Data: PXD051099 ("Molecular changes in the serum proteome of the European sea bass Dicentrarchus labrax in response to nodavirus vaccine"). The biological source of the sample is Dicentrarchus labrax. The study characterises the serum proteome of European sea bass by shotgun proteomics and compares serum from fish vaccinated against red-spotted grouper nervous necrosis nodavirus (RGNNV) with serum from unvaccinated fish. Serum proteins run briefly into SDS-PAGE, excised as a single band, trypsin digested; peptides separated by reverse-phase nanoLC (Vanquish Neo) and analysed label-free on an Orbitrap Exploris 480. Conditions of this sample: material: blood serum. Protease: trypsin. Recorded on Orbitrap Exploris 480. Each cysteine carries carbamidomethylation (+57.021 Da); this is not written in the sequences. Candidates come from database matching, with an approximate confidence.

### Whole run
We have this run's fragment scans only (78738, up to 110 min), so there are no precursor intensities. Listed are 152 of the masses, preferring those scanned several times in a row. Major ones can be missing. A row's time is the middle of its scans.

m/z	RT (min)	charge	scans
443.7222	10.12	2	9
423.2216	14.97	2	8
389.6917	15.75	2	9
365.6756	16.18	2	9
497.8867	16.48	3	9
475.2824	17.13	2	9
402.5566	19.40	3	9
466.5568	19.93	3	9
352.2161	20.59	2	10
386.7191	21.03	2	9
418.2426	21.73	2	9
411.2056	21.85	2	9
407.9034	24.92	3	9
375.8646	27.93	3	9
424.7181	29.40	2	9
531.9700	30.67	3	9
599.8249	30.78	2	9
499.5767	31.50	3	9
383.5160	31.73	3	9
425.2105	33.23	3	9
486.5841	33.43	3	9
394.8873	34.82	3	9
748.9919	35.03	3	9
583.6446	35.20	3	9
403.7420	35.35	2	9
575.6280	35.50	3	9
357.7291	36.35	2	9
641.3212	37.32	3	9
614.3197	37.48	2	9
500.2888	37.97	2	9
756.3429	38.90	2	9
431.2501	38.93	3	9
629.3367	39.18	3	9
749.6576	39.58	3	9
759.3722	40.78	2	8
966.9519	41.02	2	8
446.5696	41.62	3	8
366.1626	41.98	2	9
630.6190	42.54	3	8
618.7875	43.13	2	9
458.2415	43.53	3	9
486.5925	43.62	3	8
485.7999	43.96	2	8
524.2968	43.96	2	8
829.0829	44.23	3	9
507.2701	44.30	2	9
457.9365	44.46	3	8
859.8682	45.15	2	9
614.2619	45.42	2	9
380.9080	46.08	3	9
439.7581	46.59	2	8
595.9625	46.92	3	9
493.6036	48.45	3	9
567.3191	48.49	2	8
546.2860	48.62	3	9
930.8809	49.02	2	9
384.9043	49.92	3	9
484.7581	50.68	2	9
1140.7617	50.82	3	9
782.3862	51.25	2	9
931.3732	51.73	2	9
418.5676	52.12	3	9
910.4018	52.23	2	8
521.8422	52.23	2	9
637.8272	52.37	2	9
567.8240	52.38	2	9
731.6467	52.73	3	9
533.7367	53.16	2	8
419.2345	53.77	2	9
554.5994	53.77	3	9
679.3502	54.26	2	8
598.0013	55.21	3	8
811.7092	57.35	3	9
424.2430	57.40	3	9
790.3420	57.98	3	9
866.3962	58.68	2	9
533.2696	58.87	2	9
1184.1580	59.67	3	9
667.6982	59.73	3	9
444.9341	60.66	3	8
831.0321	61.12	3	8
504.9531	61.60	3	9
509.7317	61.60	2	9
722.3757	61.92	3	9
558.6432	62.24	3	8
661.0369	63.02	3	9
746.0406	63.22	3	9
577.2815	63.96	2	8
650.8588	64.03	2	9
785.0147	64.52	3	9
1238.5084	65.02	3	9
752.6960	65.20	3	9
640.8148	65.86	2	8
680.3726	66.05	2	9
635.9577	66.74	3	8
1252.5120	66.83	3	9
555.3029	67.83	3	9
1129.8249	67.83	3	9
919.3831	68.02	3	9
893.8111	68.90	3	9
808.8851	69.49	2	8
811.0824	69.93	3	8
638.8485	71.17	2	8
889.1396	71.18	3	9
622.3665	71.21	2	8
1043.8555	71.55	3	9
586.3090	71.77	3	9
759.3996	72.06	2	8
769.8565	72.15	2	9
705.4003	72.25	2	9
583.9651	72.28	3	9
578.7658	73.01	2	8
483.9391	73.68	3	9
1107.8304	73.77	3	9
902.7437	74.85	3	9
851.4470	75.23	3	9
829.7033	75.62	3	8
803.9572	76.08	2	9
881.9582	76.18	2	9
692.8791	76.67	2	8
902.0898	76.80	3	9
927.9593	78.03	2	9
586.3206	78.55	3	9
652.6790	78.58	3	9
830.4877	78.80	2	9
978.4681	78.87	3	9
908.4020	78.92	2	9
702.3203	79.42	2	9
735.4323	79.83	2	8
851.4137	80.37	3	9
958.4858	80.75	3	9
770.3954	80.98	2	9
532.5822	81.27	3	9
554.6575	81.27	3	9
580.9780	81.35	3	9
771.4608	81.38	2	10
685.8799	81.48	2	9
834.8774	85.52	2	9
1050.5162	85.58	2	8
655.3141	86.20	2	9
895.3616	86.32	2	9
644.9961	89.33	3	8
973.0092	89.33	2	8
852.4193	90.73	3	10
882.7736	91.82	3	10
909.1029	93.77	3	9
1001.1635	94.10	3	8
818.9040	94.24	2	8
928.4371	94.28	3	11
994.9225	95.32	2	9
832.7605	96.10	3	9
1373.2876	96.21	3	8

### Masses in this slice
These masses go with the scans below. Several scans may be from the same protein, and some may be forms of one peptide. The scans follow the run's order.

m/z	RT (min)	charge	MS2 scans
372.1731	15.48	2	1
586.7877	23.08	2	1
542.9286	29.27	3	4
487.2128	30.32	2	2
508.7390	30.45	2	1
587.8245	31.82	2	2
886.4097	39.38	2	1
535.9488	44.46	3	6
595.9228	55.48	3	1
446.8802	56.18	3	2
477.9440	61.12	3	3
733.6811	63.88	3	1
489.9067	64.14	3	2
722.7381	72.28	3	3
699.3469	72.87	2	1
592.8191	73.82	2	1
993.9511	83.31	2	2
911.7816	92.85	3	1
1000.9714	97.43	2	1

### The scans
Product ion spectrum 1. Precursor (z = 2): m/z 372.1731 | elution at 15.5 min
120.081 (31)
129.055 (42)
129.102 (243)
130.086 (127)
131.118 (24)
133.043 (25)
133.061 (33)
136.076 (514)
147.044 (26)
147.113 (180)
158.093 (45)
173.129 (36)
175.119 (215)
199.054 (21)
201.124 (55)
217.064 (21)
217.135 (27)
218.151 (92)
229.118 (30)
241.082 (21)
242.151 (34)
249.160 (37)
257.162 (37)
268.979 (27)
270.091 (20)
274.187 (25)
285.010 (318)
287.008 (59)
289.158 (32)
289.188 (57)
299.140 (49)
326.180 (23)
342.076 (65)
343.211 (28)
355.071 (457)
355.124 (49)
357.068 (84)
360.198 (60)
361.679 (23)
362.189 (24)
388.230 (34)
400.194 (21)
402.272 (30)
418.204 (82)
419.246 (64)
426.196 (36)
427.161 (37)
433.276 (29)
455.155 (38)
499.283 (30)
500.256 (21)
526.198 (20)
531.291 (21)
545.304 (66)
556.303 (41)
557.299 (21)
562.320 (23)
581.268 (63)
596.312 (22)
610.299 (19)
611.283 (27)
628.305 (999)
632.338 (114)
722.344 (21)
Annotation: none
Proposed peptide: not identified

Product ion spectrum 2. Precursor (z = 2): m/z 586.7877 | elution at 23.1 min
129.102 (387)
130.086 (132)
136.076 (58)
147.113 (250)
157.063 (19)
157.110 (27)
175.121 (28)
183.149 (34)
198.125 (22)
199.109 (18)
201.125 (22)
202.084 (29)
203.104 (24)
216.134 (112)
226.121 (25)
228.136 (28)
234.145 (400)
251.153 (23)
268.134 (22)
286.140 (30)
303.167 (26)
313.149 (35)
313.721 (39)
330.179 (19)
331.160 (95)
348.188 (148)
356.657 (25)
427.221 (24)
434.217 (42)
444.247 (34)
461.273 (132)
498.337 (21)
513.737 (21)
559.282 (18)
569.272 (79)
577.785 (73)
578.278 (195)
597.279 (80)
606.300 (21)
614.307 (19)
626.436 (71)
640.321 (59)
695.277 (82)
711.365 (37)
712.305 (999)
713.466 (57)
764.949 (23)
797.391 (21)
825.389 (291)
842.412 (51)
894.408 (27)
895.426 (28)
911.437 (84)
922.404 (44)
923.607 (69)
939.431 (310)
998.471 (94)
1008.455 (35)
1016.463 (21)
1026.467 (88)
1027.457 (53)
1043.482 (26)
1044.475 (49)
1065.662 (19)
Annotation: y(1)+ +K (147.113), y(2)+ +S (234.145), y(3)+ +N (348.188), y(4)+ +I (461.273), y(9)+ (1016.463), b(4)+ (434.217), b(5)+ +Y (597.279), b(6)+ +D (712.305), b(6)++ (356.657), b(7)+ +I (825.389), b(8)+ +N (939.431), b(9)+ +S (1026.467), b(9)++ (513.737), y(1)-H2O+ (129.102), y(1)-NH3+ (130.086), y(2)-H2O+ (216.134), y(3)-H2O+ (330.179), y(3)-NH3+ (331.160), y(4)-NH3+ (444.247), b(6)-NH3+ (695.277), b(8)-NH3+ (922.404), b(9)-H2O+ (1008.455), a(7)+ (797.391), a(8)+ (911.437), a(9)+ (998.471), parent-H2O++ (577.785), parent-NH3++ (578.278), int NS (202.084), int IN (228.136), Imm-Y (136.076)
Proposed peptide: RGYGYDINSK [firm]

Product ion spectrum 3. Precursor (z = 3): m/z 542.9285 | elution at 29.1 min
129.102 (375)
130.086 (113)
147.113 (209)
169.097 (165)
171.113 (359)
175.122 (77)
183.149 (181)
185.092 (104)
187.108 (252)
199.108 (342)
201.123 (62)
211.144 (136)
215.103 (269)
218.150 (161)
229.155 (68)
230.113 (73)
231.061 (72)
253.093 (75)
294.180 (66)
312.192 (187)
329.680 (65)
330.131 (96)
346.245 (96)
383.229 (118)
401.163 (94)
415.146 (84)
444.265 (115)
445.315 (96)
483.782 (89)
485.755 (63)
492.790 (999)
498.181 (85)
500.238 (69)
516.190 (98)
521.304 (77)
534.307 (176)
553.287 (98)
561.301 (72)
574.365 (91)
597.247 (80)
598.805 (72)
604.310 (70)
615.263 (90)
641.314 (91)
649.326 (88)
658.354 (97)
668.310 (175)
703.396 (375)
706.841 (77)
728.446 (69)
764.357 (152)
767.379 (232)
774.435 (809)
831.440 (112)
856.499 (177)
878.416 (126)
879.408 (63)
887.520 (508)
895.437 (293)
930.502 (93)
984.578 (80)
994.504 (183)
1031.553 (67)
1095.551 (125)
Annotation: none
Proposed peptide: no peptide assigned

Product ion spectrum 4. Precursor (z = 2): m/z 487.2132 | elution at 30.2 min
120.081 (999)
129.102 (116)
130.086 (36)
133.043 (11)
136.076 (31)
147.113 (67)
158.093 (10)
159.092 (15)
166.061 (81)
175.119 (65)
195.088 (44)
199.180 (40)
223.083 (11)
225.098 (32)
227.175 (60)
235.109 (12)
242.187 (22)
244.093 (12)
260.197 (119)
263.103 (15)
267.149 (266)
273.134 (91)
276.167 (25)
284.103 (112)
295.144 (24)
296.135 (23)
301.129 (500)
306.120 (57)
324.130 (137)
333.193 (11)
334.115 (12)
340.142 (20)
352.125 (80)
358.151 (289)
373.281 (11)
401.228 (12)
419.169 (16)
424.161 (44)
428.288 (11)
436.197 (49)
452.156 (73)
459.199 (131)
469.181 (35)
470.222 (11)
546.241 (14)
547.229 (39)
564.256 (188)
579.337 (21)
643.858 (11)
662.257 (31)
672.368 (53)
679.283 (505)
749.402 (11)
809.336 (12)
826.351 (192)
Annotation: y(1)+ +R (175.119), y(2)+ +T (276.167), y(3)+ +C (436.197), y(4)+ +Q (564.256), y(5)+ +D (679.283), y(5)++ (340.142), y(6)+ +F (826.351), b(2)+ +FF (295.144), y(1)-NH3+ (158.093), y(3)-NH3+ (419.169), y(4)-H2O+ (546.241), y(4)-NH3+ (547.229), y(5)-NH3+ (662.257), a(2)+ (267.149), int FD-CO (235.109), int DQ (244.093), int FD (263.103), Imm-F (120.081), Imm-C(cam) (133.043)
Proposed peptide: FFDQCTR [firm]

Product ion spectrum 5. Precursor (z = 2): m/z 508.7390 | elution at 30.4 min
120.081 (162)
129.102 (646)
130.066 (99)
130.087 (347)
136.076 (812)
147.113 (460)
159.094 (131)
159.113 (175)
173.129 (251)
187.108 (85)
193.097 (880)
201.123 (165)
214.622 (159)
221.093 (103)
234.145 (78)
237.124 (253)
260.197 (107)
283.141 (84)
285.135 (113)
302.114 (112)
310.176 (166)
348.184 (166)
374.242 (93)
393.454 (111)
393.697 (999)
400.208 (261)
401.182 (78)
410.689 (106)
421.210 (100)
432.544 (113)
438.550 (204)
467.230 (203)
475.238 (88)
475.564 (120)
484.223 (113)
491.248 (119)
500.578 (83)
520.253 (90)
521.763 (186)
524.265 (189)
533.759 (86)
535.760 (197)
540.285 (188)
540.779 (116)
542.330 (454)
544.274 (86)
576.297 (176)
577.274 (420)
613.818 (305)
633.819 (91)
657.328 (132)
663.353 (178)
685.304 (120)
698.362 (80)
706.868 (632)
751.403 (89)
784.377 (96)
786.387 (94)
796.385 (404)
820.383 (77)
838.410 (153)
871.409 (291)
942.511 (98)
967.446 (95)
Against scan 2, the neutral mass is about 156.10 Da lighter. The peaks in common include that scan's y(1)+, y(2)+ and y(3)+.
Annotation: y(1)+ +K (147.113), y(2)+ +S (234.145), y(3)+ +N (348.184), y(5)+ +DI (576.297), y(7)+ +GY (796.385), b(2)+ +GY (221.093), y(1)-H2O+ (129.102), y(1)-NH3+ (130.087), a(2)+ (193.097), Imm-Y (136.076)
Proposed peptide: GYGYDINSK [firm]

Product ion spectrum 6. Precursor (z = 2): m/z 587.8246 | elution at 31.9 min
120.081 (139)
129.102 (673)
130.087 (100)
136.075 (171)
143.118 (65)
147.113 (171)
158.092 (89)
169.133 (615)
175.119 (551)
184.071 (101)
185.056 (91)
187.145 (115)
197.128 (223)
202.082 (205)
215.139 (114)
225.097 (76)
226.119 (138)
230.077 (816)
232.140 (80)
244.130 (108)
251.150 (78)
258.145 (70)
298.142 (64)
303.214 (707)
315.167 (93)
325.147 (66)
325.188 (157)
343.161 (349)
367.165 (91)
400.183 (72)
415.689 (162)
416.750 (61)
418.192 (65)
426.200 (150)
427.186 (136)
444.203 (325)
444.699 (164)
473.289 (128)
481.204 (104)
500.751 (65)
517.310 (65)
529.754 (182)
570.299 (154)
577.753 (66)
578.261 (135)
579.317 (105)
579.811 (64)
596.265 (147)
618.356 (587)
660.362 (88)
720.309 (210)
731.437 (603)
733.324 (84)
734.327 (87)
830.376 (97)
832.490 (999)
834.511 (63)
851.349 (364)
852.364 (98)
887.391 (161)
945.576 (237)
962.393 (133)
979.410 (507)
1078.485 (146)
Annotation: none
Proposed peptide: unidentified

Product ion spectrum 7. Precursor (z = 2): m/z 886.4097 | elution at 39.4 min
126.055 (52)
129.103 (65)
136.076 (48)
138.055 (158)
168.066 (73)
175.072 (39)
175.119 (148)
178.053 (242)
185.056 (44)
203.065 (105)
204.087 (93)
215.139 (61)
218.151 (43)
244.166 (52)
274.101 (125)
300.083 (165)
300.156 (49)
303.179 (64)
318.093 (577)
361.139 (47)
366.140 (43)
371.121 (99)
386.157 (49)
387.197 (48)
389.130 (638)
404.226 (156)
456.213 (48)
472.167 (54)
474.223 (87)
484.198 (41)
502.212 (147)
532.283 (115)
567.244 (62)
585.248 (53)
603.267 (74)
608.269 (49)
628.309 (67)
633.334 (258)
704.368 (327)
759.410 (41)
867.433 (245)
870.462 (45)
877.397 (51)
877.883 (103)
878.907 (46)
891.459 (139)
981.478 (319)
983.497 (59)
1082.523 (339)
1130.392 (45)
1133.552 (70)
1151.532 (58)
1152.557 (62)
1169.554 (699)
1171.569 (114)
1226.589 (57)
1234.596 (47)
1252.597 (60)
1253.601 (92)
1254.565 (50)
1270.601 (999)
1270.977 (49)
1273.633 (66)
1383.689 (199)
Annotation: y(1)+ +R (175.119), y(2)+ +Q (303.179), y(3)+ +T (404.226), y(4)+ +Q (532.283), y(5)+ +T (633.334), y(6)+ +A (704.368), y(7)+ +Y (867.433), y(8)+ +N (981.478), y(9)+ +T (1082.523), y(10)+ +S (1169.554), y(11)+ +T (1270.601), y(12)+ +L (1383.689), b(2)+ +DS (203.065), b(3)+ +D (318.093), b(4)+ +A (389.130), b(5)+ +L (502.212), b(6)+ +T (603.267), y(3)-NH3+ (387.197), y(10)-H2O+ (1151.532), y(11)-H2O+ (1252.597), b(2)-H2O+ (185.056), b(3)-H2O+ (300.083), b(4)-H2O+ (371.121), b(5)-H2O+ (484.198), b(6)-H2O+ (585.248), a(2)+ (175.072), a(5)+ (474.223), parent-H2O++ (877.397), int LT (215.139), int SDA (274.101), int DAL (300.156), Imm-Y (136.076), y(11)-H2O+ 13C (1253.601)
Proposed peptide: DSDALTSTNYATQTQR [firm]

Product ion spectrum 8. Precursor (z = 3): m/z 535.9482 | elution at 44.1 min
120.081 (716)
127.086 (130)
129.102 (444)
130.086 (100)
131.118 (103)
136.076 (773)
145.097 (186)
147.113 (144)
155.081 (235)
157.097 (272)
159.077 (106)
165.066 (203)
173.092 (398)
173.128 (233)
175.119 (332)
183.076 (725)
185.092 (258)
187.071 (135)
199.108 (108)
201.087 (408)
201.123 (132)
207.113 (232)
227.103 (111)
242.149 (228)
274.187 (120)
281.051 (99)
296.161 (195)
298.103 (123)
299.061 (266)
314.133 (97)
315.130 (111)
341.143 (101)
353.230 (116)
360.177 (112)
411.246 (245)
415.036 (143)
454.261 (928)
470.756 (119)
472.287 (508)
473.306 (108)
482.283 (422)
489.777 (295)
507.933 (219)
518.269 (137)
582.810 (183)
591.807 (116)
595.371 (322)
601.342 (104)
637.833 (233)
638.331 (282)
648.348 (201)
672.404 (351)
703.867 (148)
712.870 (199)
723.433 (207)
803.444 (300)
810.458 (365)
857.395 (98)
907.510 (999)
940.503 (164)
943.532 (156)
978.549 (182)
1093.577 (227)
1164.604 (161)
Annotation: none
Proposed peptide: not identified
Seems to contain ions of: SPEINQHMSIPISR/3 at m/z 536.94, with y(1)+ (175.119), b(2)+ (185.092), b(3)+ (314.133), y(4)+ (472.287), y(6)+ (672.404), y(7)+ (803.444), y(8)+ (940.503)

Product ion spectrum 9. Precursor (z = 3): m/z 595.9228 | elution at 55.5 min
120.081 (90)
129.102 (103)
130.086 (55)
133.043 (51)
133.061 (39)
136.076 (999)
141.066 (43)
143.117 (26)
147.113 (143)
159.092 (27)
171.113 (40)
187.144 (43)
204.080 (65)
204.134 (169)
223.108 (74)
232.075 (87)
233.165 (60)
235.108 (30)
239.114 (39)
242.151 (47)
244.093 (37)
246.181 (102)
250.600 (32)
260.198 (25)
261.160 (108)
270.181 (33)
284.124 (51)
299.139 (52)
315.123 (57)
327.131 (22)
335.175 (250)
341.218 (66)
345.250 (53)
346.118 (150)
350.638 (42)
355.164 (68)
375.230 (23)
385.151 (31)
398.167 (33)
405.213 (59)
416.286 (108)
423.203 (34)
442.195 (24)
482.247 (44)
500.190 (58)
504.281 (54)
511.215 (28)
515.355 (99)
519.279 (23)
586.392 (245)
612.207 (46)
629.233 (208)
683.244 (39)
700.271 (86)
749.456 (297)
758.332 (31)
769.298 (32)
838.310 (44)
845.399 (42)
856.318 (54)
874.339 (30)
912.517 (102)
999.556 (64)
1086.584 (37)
Annotation: none
Proposed peptide: unassigned

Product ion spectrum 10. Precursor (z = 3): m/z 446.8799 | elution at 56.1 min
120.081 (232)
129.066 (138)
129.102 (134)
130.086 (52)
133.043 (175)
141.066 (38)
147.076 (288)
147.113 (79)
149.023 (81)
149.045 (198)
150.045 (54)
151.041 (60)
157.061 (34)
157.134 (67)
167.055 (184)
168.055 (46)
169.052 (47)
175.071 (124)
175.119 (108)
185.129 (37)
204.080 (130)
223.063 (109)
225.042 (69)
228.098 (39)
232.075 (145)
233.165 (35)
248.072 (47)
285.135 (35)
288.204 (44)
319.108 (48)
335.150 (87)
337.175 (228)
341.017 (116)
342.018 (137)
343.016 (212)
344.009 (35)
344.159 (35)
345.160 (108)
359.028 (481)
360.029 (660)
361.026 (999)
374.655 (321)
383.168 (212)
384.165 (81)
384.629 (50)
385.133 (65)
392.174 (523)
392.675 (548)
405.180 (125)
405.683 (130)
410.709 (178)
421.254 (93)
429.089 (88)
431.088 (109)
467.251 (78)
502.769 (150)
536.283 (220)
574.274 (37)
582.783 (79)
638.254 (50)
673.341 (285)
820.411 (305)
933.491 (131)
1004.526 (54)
Annotation: y(1)+ +R (175.119), y(3)+ +VF (421.254), y(4)+ +D (536.283), y(5)+ +H (673.341), y(5)++ (337.175), y(6)+ +F (820.411), y(6)++ (410.709), y(7)+ +L (933.491), y(7)++ (467.251), y(8)+ +A (1004.526), y(8)++ (502.769), y(9)++ +C (582.783), b(2)+ +SS (175.071), y(9)-NH3++ (574.274), b(2)-H2O+ (157.061), a(2)+ (147.076), int SCA (319.108), int CAL (345.160), Imm-F (120.081), Imm-C(cam) (133.043)
Proposed peptide: SSCALFHDVFR [firm]

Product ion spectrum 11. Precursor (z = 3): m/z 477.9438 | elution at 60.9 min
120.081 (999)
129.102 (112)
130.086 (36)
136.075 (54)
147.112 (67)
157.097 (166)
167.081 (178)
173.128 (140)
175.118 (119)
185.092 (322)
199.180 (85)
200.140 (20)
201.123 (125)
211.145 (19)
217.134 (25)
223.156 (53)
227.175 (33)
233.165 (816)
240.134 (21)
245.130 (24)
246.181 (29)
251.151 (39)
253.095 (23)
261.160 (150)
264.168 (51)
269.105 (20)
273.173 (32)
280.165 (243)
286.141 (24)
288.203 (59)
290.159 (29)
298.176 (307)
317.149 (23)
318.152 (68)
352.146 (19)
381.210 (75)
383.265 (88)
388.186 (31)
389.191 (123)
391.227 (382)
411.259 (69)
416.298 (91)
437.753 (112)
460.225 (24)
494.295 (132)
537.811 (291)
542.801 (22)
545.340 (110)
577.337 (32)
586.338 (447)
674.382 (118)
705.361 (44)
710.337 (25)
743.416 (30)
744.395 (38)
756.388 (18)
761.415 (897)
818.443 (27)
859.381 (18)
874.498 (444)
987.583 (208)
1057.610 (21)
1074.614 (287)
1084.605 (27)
Annotation: y(1)+ +R (175.118), y(2)+ +L (288.203), y(3)+ +K (416.298), y(4)+ +E (545.340), y(4)++ (273.173), y(5)+ +E (674.382), y(6)+ +S (761.415), y(6)++ (381.210), y(7)+ +I (874.498), y(7)++ (437.753), y(8)+ +L (987.583), y(8)++ (494.295), y(9)+ +S (1074.614), y(9)++ (537.811), y(10)++ +P (586.338), y(10)+++ (391.227), b(2)+ +LF (261.160), y(3)-NH3++ (200.140), y(4)-H2O++ (264.168), y(6)-NH3+ (744.395), y(10)-H2O++ (577.337), a(2)+ (233.165), int PS-CO (157.097), int PS-H2O (167.081), int SL-CO (173.128), int PS (185.092), int LI-CO (199.180), int SL (201.123), int FP-CO (217.134), int LI (227.175), int FP (245.130), int PSL-H2O (280.165), int PSL (298.176), int PSLI (411.259), Imm-F (120.081)
Proposed peptide: LFPSLISEEKLR [firm]

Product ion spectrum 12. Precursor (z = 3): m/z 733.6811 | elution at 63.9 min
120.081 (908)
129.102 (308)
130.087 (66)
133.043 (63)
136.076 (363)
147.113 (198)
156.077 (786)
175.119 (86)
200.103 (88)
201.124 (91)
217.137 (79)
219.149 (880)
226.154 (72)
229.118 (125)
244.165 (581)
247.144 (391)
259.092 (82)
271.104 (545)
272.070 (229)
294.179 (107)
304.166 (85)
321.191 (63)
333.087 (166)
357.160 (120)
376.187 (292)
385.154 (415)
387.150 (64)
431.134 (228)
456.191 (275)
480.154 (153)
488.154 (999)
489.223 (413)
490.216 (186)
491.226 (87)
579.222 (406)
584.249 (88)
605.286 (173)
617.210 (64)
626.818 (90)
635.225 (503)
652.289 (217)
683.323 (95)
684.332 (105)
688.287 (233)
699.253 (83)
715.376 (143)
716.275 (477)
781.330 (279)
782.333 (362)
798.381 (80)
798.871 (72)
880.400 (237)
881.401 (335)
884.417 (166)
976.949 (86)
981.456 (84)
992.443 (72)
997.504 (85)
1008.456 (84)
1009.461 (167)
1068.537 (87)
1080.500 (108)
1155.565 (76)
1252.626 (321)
Annotation: y(1)+ +K (147.113), y(2)+ +F (294.179), y(7)+ (884.417), y(8)+ +L (997.504), y(9)+ +A (1068.537), y(10)+ +S (1155.565), y(11)+ +P (1252.626), y(11)++ (626.818), y(14)++ +DNN (798.381), y(17)++ +EEV (976.949), b(2)+ +FV (247.144), b(3)+ +E (376.187), y(1)-H2O+ (129.102), y(1)-NH3+ (130.087), a(2)+ (219.149), Imm-F (120.081)
Proposed peptide: FVEEVDNNPSALSEMDKFK [firm]

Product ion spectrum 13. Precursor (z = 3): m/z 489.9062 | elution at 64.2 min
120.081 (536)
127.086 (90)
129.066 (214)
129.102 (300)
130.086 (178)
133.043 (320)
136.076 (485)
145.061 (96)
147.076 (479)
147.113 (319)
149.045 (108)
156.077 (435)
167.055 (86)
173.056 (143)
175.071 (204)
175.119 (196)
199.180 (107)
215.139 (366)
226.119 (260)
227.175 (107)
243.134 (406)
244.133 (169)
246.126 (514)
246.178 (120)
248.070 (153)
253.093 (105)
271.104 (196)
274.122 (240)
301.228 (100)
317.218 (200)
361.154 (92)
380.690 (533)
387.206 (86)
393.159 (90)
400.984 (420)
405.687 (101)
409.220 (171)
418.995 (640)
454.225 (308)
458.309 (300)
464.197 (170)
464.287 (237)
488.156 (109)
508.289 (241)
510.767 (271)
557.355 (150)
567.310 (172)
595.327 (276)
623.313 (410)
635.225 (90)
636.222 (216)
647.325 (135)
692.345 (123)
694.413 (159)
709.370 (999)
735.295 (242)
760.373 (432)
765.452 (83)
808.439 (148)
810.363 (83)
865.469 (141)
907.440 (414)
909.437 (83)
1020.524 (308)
Annotation: y(1)+ +R (175.119), y(3)+ +FS (409.220), y(4)+ +V (508.289), y(5)+ +D (623.313), y(6)+ +H (760.373), y(6)++ (380.690), y(7)+ +F (907.440), y(7)++ (454.225), y(8)+ +L (1020.524), y(8)++ (510.767), y(9)++ +I (567.310), y(10)++ +C (647.325), b(2)+ +SS (175.071), a(2)+ (147.076), int SCI (361.154), int CIL (387.206), Imm-F (120.081), Imm-C(cam) (133.043)
Proposed peptide: SSCILFHDVFSR [firm]

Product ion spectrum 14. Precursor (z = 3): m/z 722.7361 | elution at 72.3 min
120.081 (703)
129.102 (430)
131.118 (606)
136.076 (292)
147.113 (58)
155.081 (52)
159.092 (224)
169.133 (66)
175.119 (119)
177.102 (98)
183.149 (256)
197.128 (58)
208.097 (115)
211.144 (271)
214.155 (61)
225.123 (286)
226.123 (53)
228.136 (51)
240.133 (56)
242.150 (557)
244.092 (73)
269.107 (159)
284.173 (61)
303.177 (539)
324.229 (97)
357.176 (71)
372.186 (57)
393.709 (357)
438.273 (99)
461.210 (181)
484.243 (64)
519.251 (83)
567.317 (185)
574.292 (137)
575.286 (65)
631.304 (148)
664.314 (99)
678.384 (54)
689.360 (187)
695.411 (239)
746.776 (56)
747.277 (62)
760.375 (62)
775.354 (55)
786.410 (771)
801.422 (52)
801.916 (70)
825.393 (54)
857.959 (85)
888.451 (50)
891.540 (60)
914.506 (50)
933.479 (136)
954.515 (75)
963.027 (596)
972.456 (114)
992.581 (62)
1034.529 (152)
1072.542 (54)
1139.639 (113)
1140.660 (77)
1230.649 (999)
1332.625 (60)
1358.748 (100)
Annotation: y(1)+ +R (175.119), y(2)+ +Q (303.177), y(4)+ +TD (519.251), y(6)+ +GL (689.360), y(7)+ +P (786.410), y(7)++ (393.709), y(8)+ +F (933.479), y(9)+ +T (1034.529), y(11)+ +PV (1230.649), y(12)+ +K (1358.748), y(14)++ +NE (801.422), y(15)++ +L (857.959), y(16)++ +L (914.506), y(17)++ +P (963.027), b(2)+ +LQ (242.150), y(17)-NH3++ (954.515), b(2)-NH3+ (225.123), a(2)+ (214.155), int PG (155.081), int PV-CO (169.133), int PL-CO (183.149), int PV (197.128), int PL (211.144), int LN (228.136), int NE (244.092), int PLL (324.229), int LNE (357.176), int NEK (372.186), int PLLN (438.273), int PGLTD (484.243), int PLLNE (567.317), int PLLNEK (695.411), Imm-F (120.081), y(14)++ 13C (801.916)
Proposed peptide: LQPLLNEKPVTFPGLTDQR [firm]

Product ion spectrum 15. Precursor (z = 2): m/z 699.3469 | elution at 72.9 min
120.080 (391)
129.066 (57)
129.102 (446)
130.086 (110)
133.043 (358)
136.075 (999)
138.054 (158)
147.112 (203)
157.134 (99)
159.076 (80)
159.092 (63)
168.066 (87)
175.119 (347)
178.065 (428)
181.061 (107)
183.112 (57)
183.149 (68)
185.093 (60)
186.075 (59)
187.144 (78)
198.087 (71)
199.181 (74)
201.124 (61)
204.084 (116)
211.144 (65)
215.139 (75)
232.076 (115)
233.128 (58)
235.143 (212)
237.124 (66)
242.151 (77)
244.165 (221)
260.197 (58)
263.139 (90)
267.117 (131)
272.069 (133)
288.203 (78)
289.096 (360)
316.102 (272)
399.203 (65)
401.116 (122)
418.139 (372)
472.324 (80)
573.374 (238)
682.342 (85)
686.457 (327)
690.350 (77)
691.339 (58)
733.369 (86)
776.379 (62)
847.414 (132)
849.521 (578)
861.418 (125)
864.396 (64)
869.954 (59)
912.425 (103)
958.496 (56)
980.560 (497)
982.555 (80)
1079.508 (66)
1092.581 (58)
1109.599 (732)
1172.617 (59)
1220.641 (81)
Annotation: y(1)+ +R (175.119), y(2)+ +I (288.203), y(4)+ +AI (472.324), y(5)+ +T (573.374), y(6)+ +L (686.457), y(7)+ +Y (849.521), y(8)+ +M (980.560), y(9)+ +E (1109.599), b(2)+ +CQ (289.096), b(3)+ +E (418.139), y(9)-NH3+ (1092.581), y(10)-NH3+ (1220.641), b(2)-NH3+ (272.069), b(3)-NH3+ (401.116), a(1)+ (133.043), parent-H2O++ (690.350), int LT-CO (187.144), int LT (215.139), Imm-Y (136.075)
Proposed peptide: CQEMYLTAIIR [firm]

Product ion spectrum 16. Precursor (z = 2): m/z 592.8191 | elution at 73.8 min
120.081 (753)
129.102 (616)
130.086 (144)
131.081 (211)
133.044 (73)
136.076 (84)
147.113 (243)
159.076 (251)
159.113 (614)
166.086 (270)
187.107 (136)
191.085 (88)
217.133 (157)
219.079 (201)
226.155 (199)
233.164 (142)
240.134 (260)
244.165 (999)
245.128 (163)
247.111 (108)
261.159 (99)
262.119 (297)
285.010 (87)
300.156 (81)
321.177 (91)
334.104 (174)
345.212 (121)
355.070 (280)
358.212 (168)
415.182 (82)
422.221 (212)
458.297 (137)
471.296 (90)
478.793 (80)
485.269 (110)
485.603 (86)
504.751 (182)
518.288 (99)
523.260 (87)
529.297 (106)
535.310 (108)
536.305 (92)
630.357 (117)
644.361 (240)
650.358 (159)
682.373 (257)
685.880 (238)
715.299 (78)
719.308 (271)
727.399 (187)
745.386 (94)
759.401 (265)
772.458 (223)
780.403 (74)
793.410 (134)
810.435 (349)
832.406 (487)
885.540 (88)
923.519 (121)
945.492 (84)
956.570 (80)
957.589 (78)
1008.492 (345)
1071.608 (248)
Annotation: y(1)+ +K (147.113), y(3)+ +SS (321.177), y(4)+ +T (422.221), y(5)+ +I (535.310), y(6)+ +F (682.373), y(7)+ +Q (810.435), y(8)+ +I (923.519), b(3)+ +GGF (262.119), y(1)-H2O+ (129.102), y(1)-NH3+ (130.086), y(5)-NH3+ (518.288), y(7)-NH3+ (793.410), Imm-F (120.081)
Proposed peptide: GGFIQFITSSK [firm]
Further peaks fit a co-eluting peptide: ASVM[Oxidation]ADIDALKADITPK/3 at m/z 592.31, with b(2)+ (159.076), y(2)+ (244.165), y(3)+ (345.212), y(4)+ (458.297), y(6)+ (644.361), y(7)+ (772.458), y(8)+ (885.540), y(9)+ (956.570), y(10)+ (1071.608)

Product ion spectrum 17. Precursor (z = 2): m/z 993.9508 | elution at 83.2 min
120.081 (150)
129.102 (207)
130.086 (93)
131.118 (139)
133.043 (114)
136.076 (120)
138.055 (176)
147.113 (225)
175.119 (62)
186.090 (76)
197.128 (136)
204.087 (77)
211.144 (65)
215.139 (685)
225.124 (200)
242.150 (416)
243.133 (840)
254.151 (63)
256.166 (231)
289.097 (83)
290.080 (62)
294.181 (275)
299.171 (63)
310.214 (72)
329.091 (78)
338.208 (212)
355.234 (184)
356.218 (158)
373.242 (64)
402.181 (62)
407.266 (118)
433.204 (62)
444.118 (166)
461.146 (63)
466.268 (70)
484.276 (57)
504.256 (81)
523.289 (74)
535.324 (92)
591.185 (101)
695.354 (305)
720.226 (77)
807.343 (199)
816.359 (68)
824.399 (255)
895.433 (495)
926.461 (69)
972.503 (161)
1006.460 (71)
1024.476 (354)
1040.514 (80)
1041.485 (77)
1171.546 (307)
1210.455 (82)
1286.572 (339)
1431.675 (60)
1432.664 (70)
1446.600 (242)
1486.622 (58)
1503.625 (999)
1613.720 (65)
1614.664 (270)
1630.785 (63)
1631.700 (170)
Annotation: y(1)+ +K (147.113), y(2)+ +F (294.181), y(3)+ +L (407.266), y(4)+ +Q (535.324), y(5)+ +C (695.354), y(6)+ +E (824.399), y(7)+ +A (895.433), y(8)+ +E (1024.476), y(9)+ +F (1171.546), y(10)+ +D (1286.572), y(11)+ +C (1446.600), y(12)+ +G (1503.625), b(2)+ +EL (243.133), b(3)+ +L (356.218), b(4)+ +Q (484.276), b(7)+ +GCD (816.359), y(1)-H2O+ (129.102), y(1)-NH3+ (130.086), y(8)-H2O+ (1006.460), y(13)-NH3+ (1614.664), y(13)-H2O++ (807.343), b(2)-H2O+ (225.124), b(3)-H2O+ (338.208), b(4)-H2O+ (466.268), b(5)-H2O+ (523.289), a(2)+ (215.139), int LQ (242.150), int CQ (289.097), int EC (290.080), int LQG (299.171), int LLQ (355.234), int CQL (402.181), int QGCD (461.146), Imm-F (120.081), Imm-C(cam) (133.043)
Proposed peptide: ELLQGCDFEAECQLFK [firm]

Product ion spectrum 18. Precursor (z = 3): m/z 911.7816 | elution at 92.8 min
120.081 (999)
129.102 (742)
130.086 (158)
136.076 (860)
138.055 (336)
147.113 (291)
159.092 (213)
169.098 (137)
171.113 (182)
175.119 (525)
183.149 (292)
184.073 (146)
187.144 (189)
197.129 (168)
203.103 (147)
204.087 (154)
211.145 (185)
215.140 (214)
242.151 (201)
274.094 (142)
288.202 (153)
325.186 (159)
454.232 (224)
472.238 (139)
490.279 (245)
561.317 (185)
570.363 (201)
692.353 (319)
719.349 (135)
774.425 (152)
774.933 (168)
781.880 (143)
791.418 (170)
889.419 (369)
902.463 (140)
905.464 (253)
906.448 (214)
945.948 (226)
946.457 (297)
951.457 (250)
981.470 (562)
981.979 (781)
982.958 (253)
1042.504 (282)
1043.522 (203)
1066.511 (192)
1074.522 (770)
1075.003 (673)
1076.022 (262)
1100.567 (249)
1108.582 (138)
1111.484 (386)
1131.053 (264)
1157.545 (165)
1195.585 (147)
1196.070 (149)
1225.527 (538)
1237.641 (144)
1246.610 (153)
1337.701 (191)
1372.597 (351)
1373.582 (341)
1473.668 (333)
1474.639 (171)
Annotation: y(1)+ +R (175.119), y(4)+ +ALM (490.279), y(6)+ +ND (719.349), y(8)+ +SV (905.464), y(9)+ +H (1042.504), y(10)+ +D (1157.545), y(15)++ (889.419), y(16)++ +I (945.948), y(17)++ +A (981.470), y(18)++ +W (1074.522), y(19)++ +L (1131.053), y(20)++ +E (1195.585), b(3)+ +AGL (242.151), b(5)+ +TE (472.238), b(4)-H2O+ (325.186), b(5)-H2O+ (454.232), Imm-F (120.081), Imm-W (159.092), y(16)++ 13C (946.457), y(17)++ 13C (981.979)
Proposed peptide: AGLTELWAITDKEFDHSVNDALMR as its M+1 isotope [firm]

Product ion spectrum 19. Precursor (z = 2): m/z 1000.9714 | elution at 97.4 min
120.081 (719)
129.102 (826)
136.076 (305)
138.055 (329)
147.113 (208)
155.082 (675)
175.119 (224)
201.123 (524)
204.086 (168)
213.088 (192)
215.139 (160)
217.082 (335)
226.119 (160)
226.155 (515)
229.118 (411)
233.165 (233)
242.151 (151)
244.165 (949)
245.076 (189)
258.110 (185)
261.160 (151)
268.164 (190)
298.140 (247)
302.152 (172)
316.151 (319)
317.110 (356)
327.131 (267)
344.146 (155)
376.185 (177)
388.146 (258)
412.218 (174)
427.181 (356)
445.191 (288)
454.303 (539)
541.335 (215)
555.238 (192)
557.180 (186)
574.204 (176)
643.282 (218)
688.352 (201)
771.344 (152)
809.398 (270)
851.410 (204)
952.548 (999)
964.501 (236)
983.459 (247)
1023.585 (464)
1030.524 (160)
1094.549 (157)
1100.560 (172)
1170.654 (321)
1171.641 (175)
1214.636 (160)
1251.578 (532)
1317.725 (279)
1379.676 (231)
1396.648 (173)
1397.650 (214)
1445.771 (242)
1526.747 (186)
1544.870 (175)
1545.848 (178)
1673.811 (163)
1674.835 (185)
Annotation: y(1)+ +K (147.113), y(8)+ (983.459), y(12)+ (1396.648), b(2)+ +LF (261.160), b(3)+ +D (376.185), y(1)-H2O+ (129.102), a(2)+ (233.165), Imm-F (120.081), Imm-Y (136.076), y(12)+ 13C (1397.650)
Proposed peptide: LFDEVDAQVMEYANDLK as its M+1 isotope [tentative]

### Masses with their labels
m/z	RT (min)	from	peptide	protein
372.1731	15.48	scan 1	unknown	-
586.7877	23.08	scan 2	RGYGYDINSK	minpp1a
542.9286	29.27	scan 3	unknown	-
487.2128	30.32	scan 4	FFDQCTR	minpp1a
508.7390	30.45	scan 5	GYGYDINSK	minpp1a
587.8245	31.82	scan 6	unknown	-
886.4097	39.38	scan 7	DSDALTSTNYATQTQR	minpp1a
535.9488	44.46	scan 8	unknown	-
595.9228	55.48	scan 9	unknown	-
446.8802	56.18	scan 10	SSCALFHDVFR	a variant or close relative of minpp1a
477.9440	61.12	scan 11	LFPSLISEEKLR	minpp1a
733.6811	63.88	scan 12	FVEEVDNNPSALSEMDKFK	minpp1a
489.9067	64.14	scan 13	SSCILFHDVFSR	minpp1a
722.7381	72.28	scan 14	LQPLLNEKPVTFPGLTDQR	minpp1a
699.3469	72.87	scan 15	CQEMYLTAIIR	minpp1a
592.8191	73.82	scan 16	GGFIQFITSSK	minpp1a
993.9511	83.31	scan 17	ELLQGCDFEAECQLFK	minpp1a
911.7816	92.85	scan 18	AGLTELWAITDKEFDHSVNDALMR as its M+1 isotope	minpp1a
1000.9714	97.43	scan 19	LFDEVDAQVMEYANDLK as its M+1 isotope (only a guess)	minpp1a, if the peptide is right

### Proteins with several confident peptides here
- Scans 2, 4, 5, 7, 10, 11, 12, 13, 14, 15, 16, 17 and 18: 13 peptides of Multiple inositol polyphosphate phosphatase 1 (minpp1a, A0A8P4GAS6) or of its close relatives. Scan 19 may belong here too.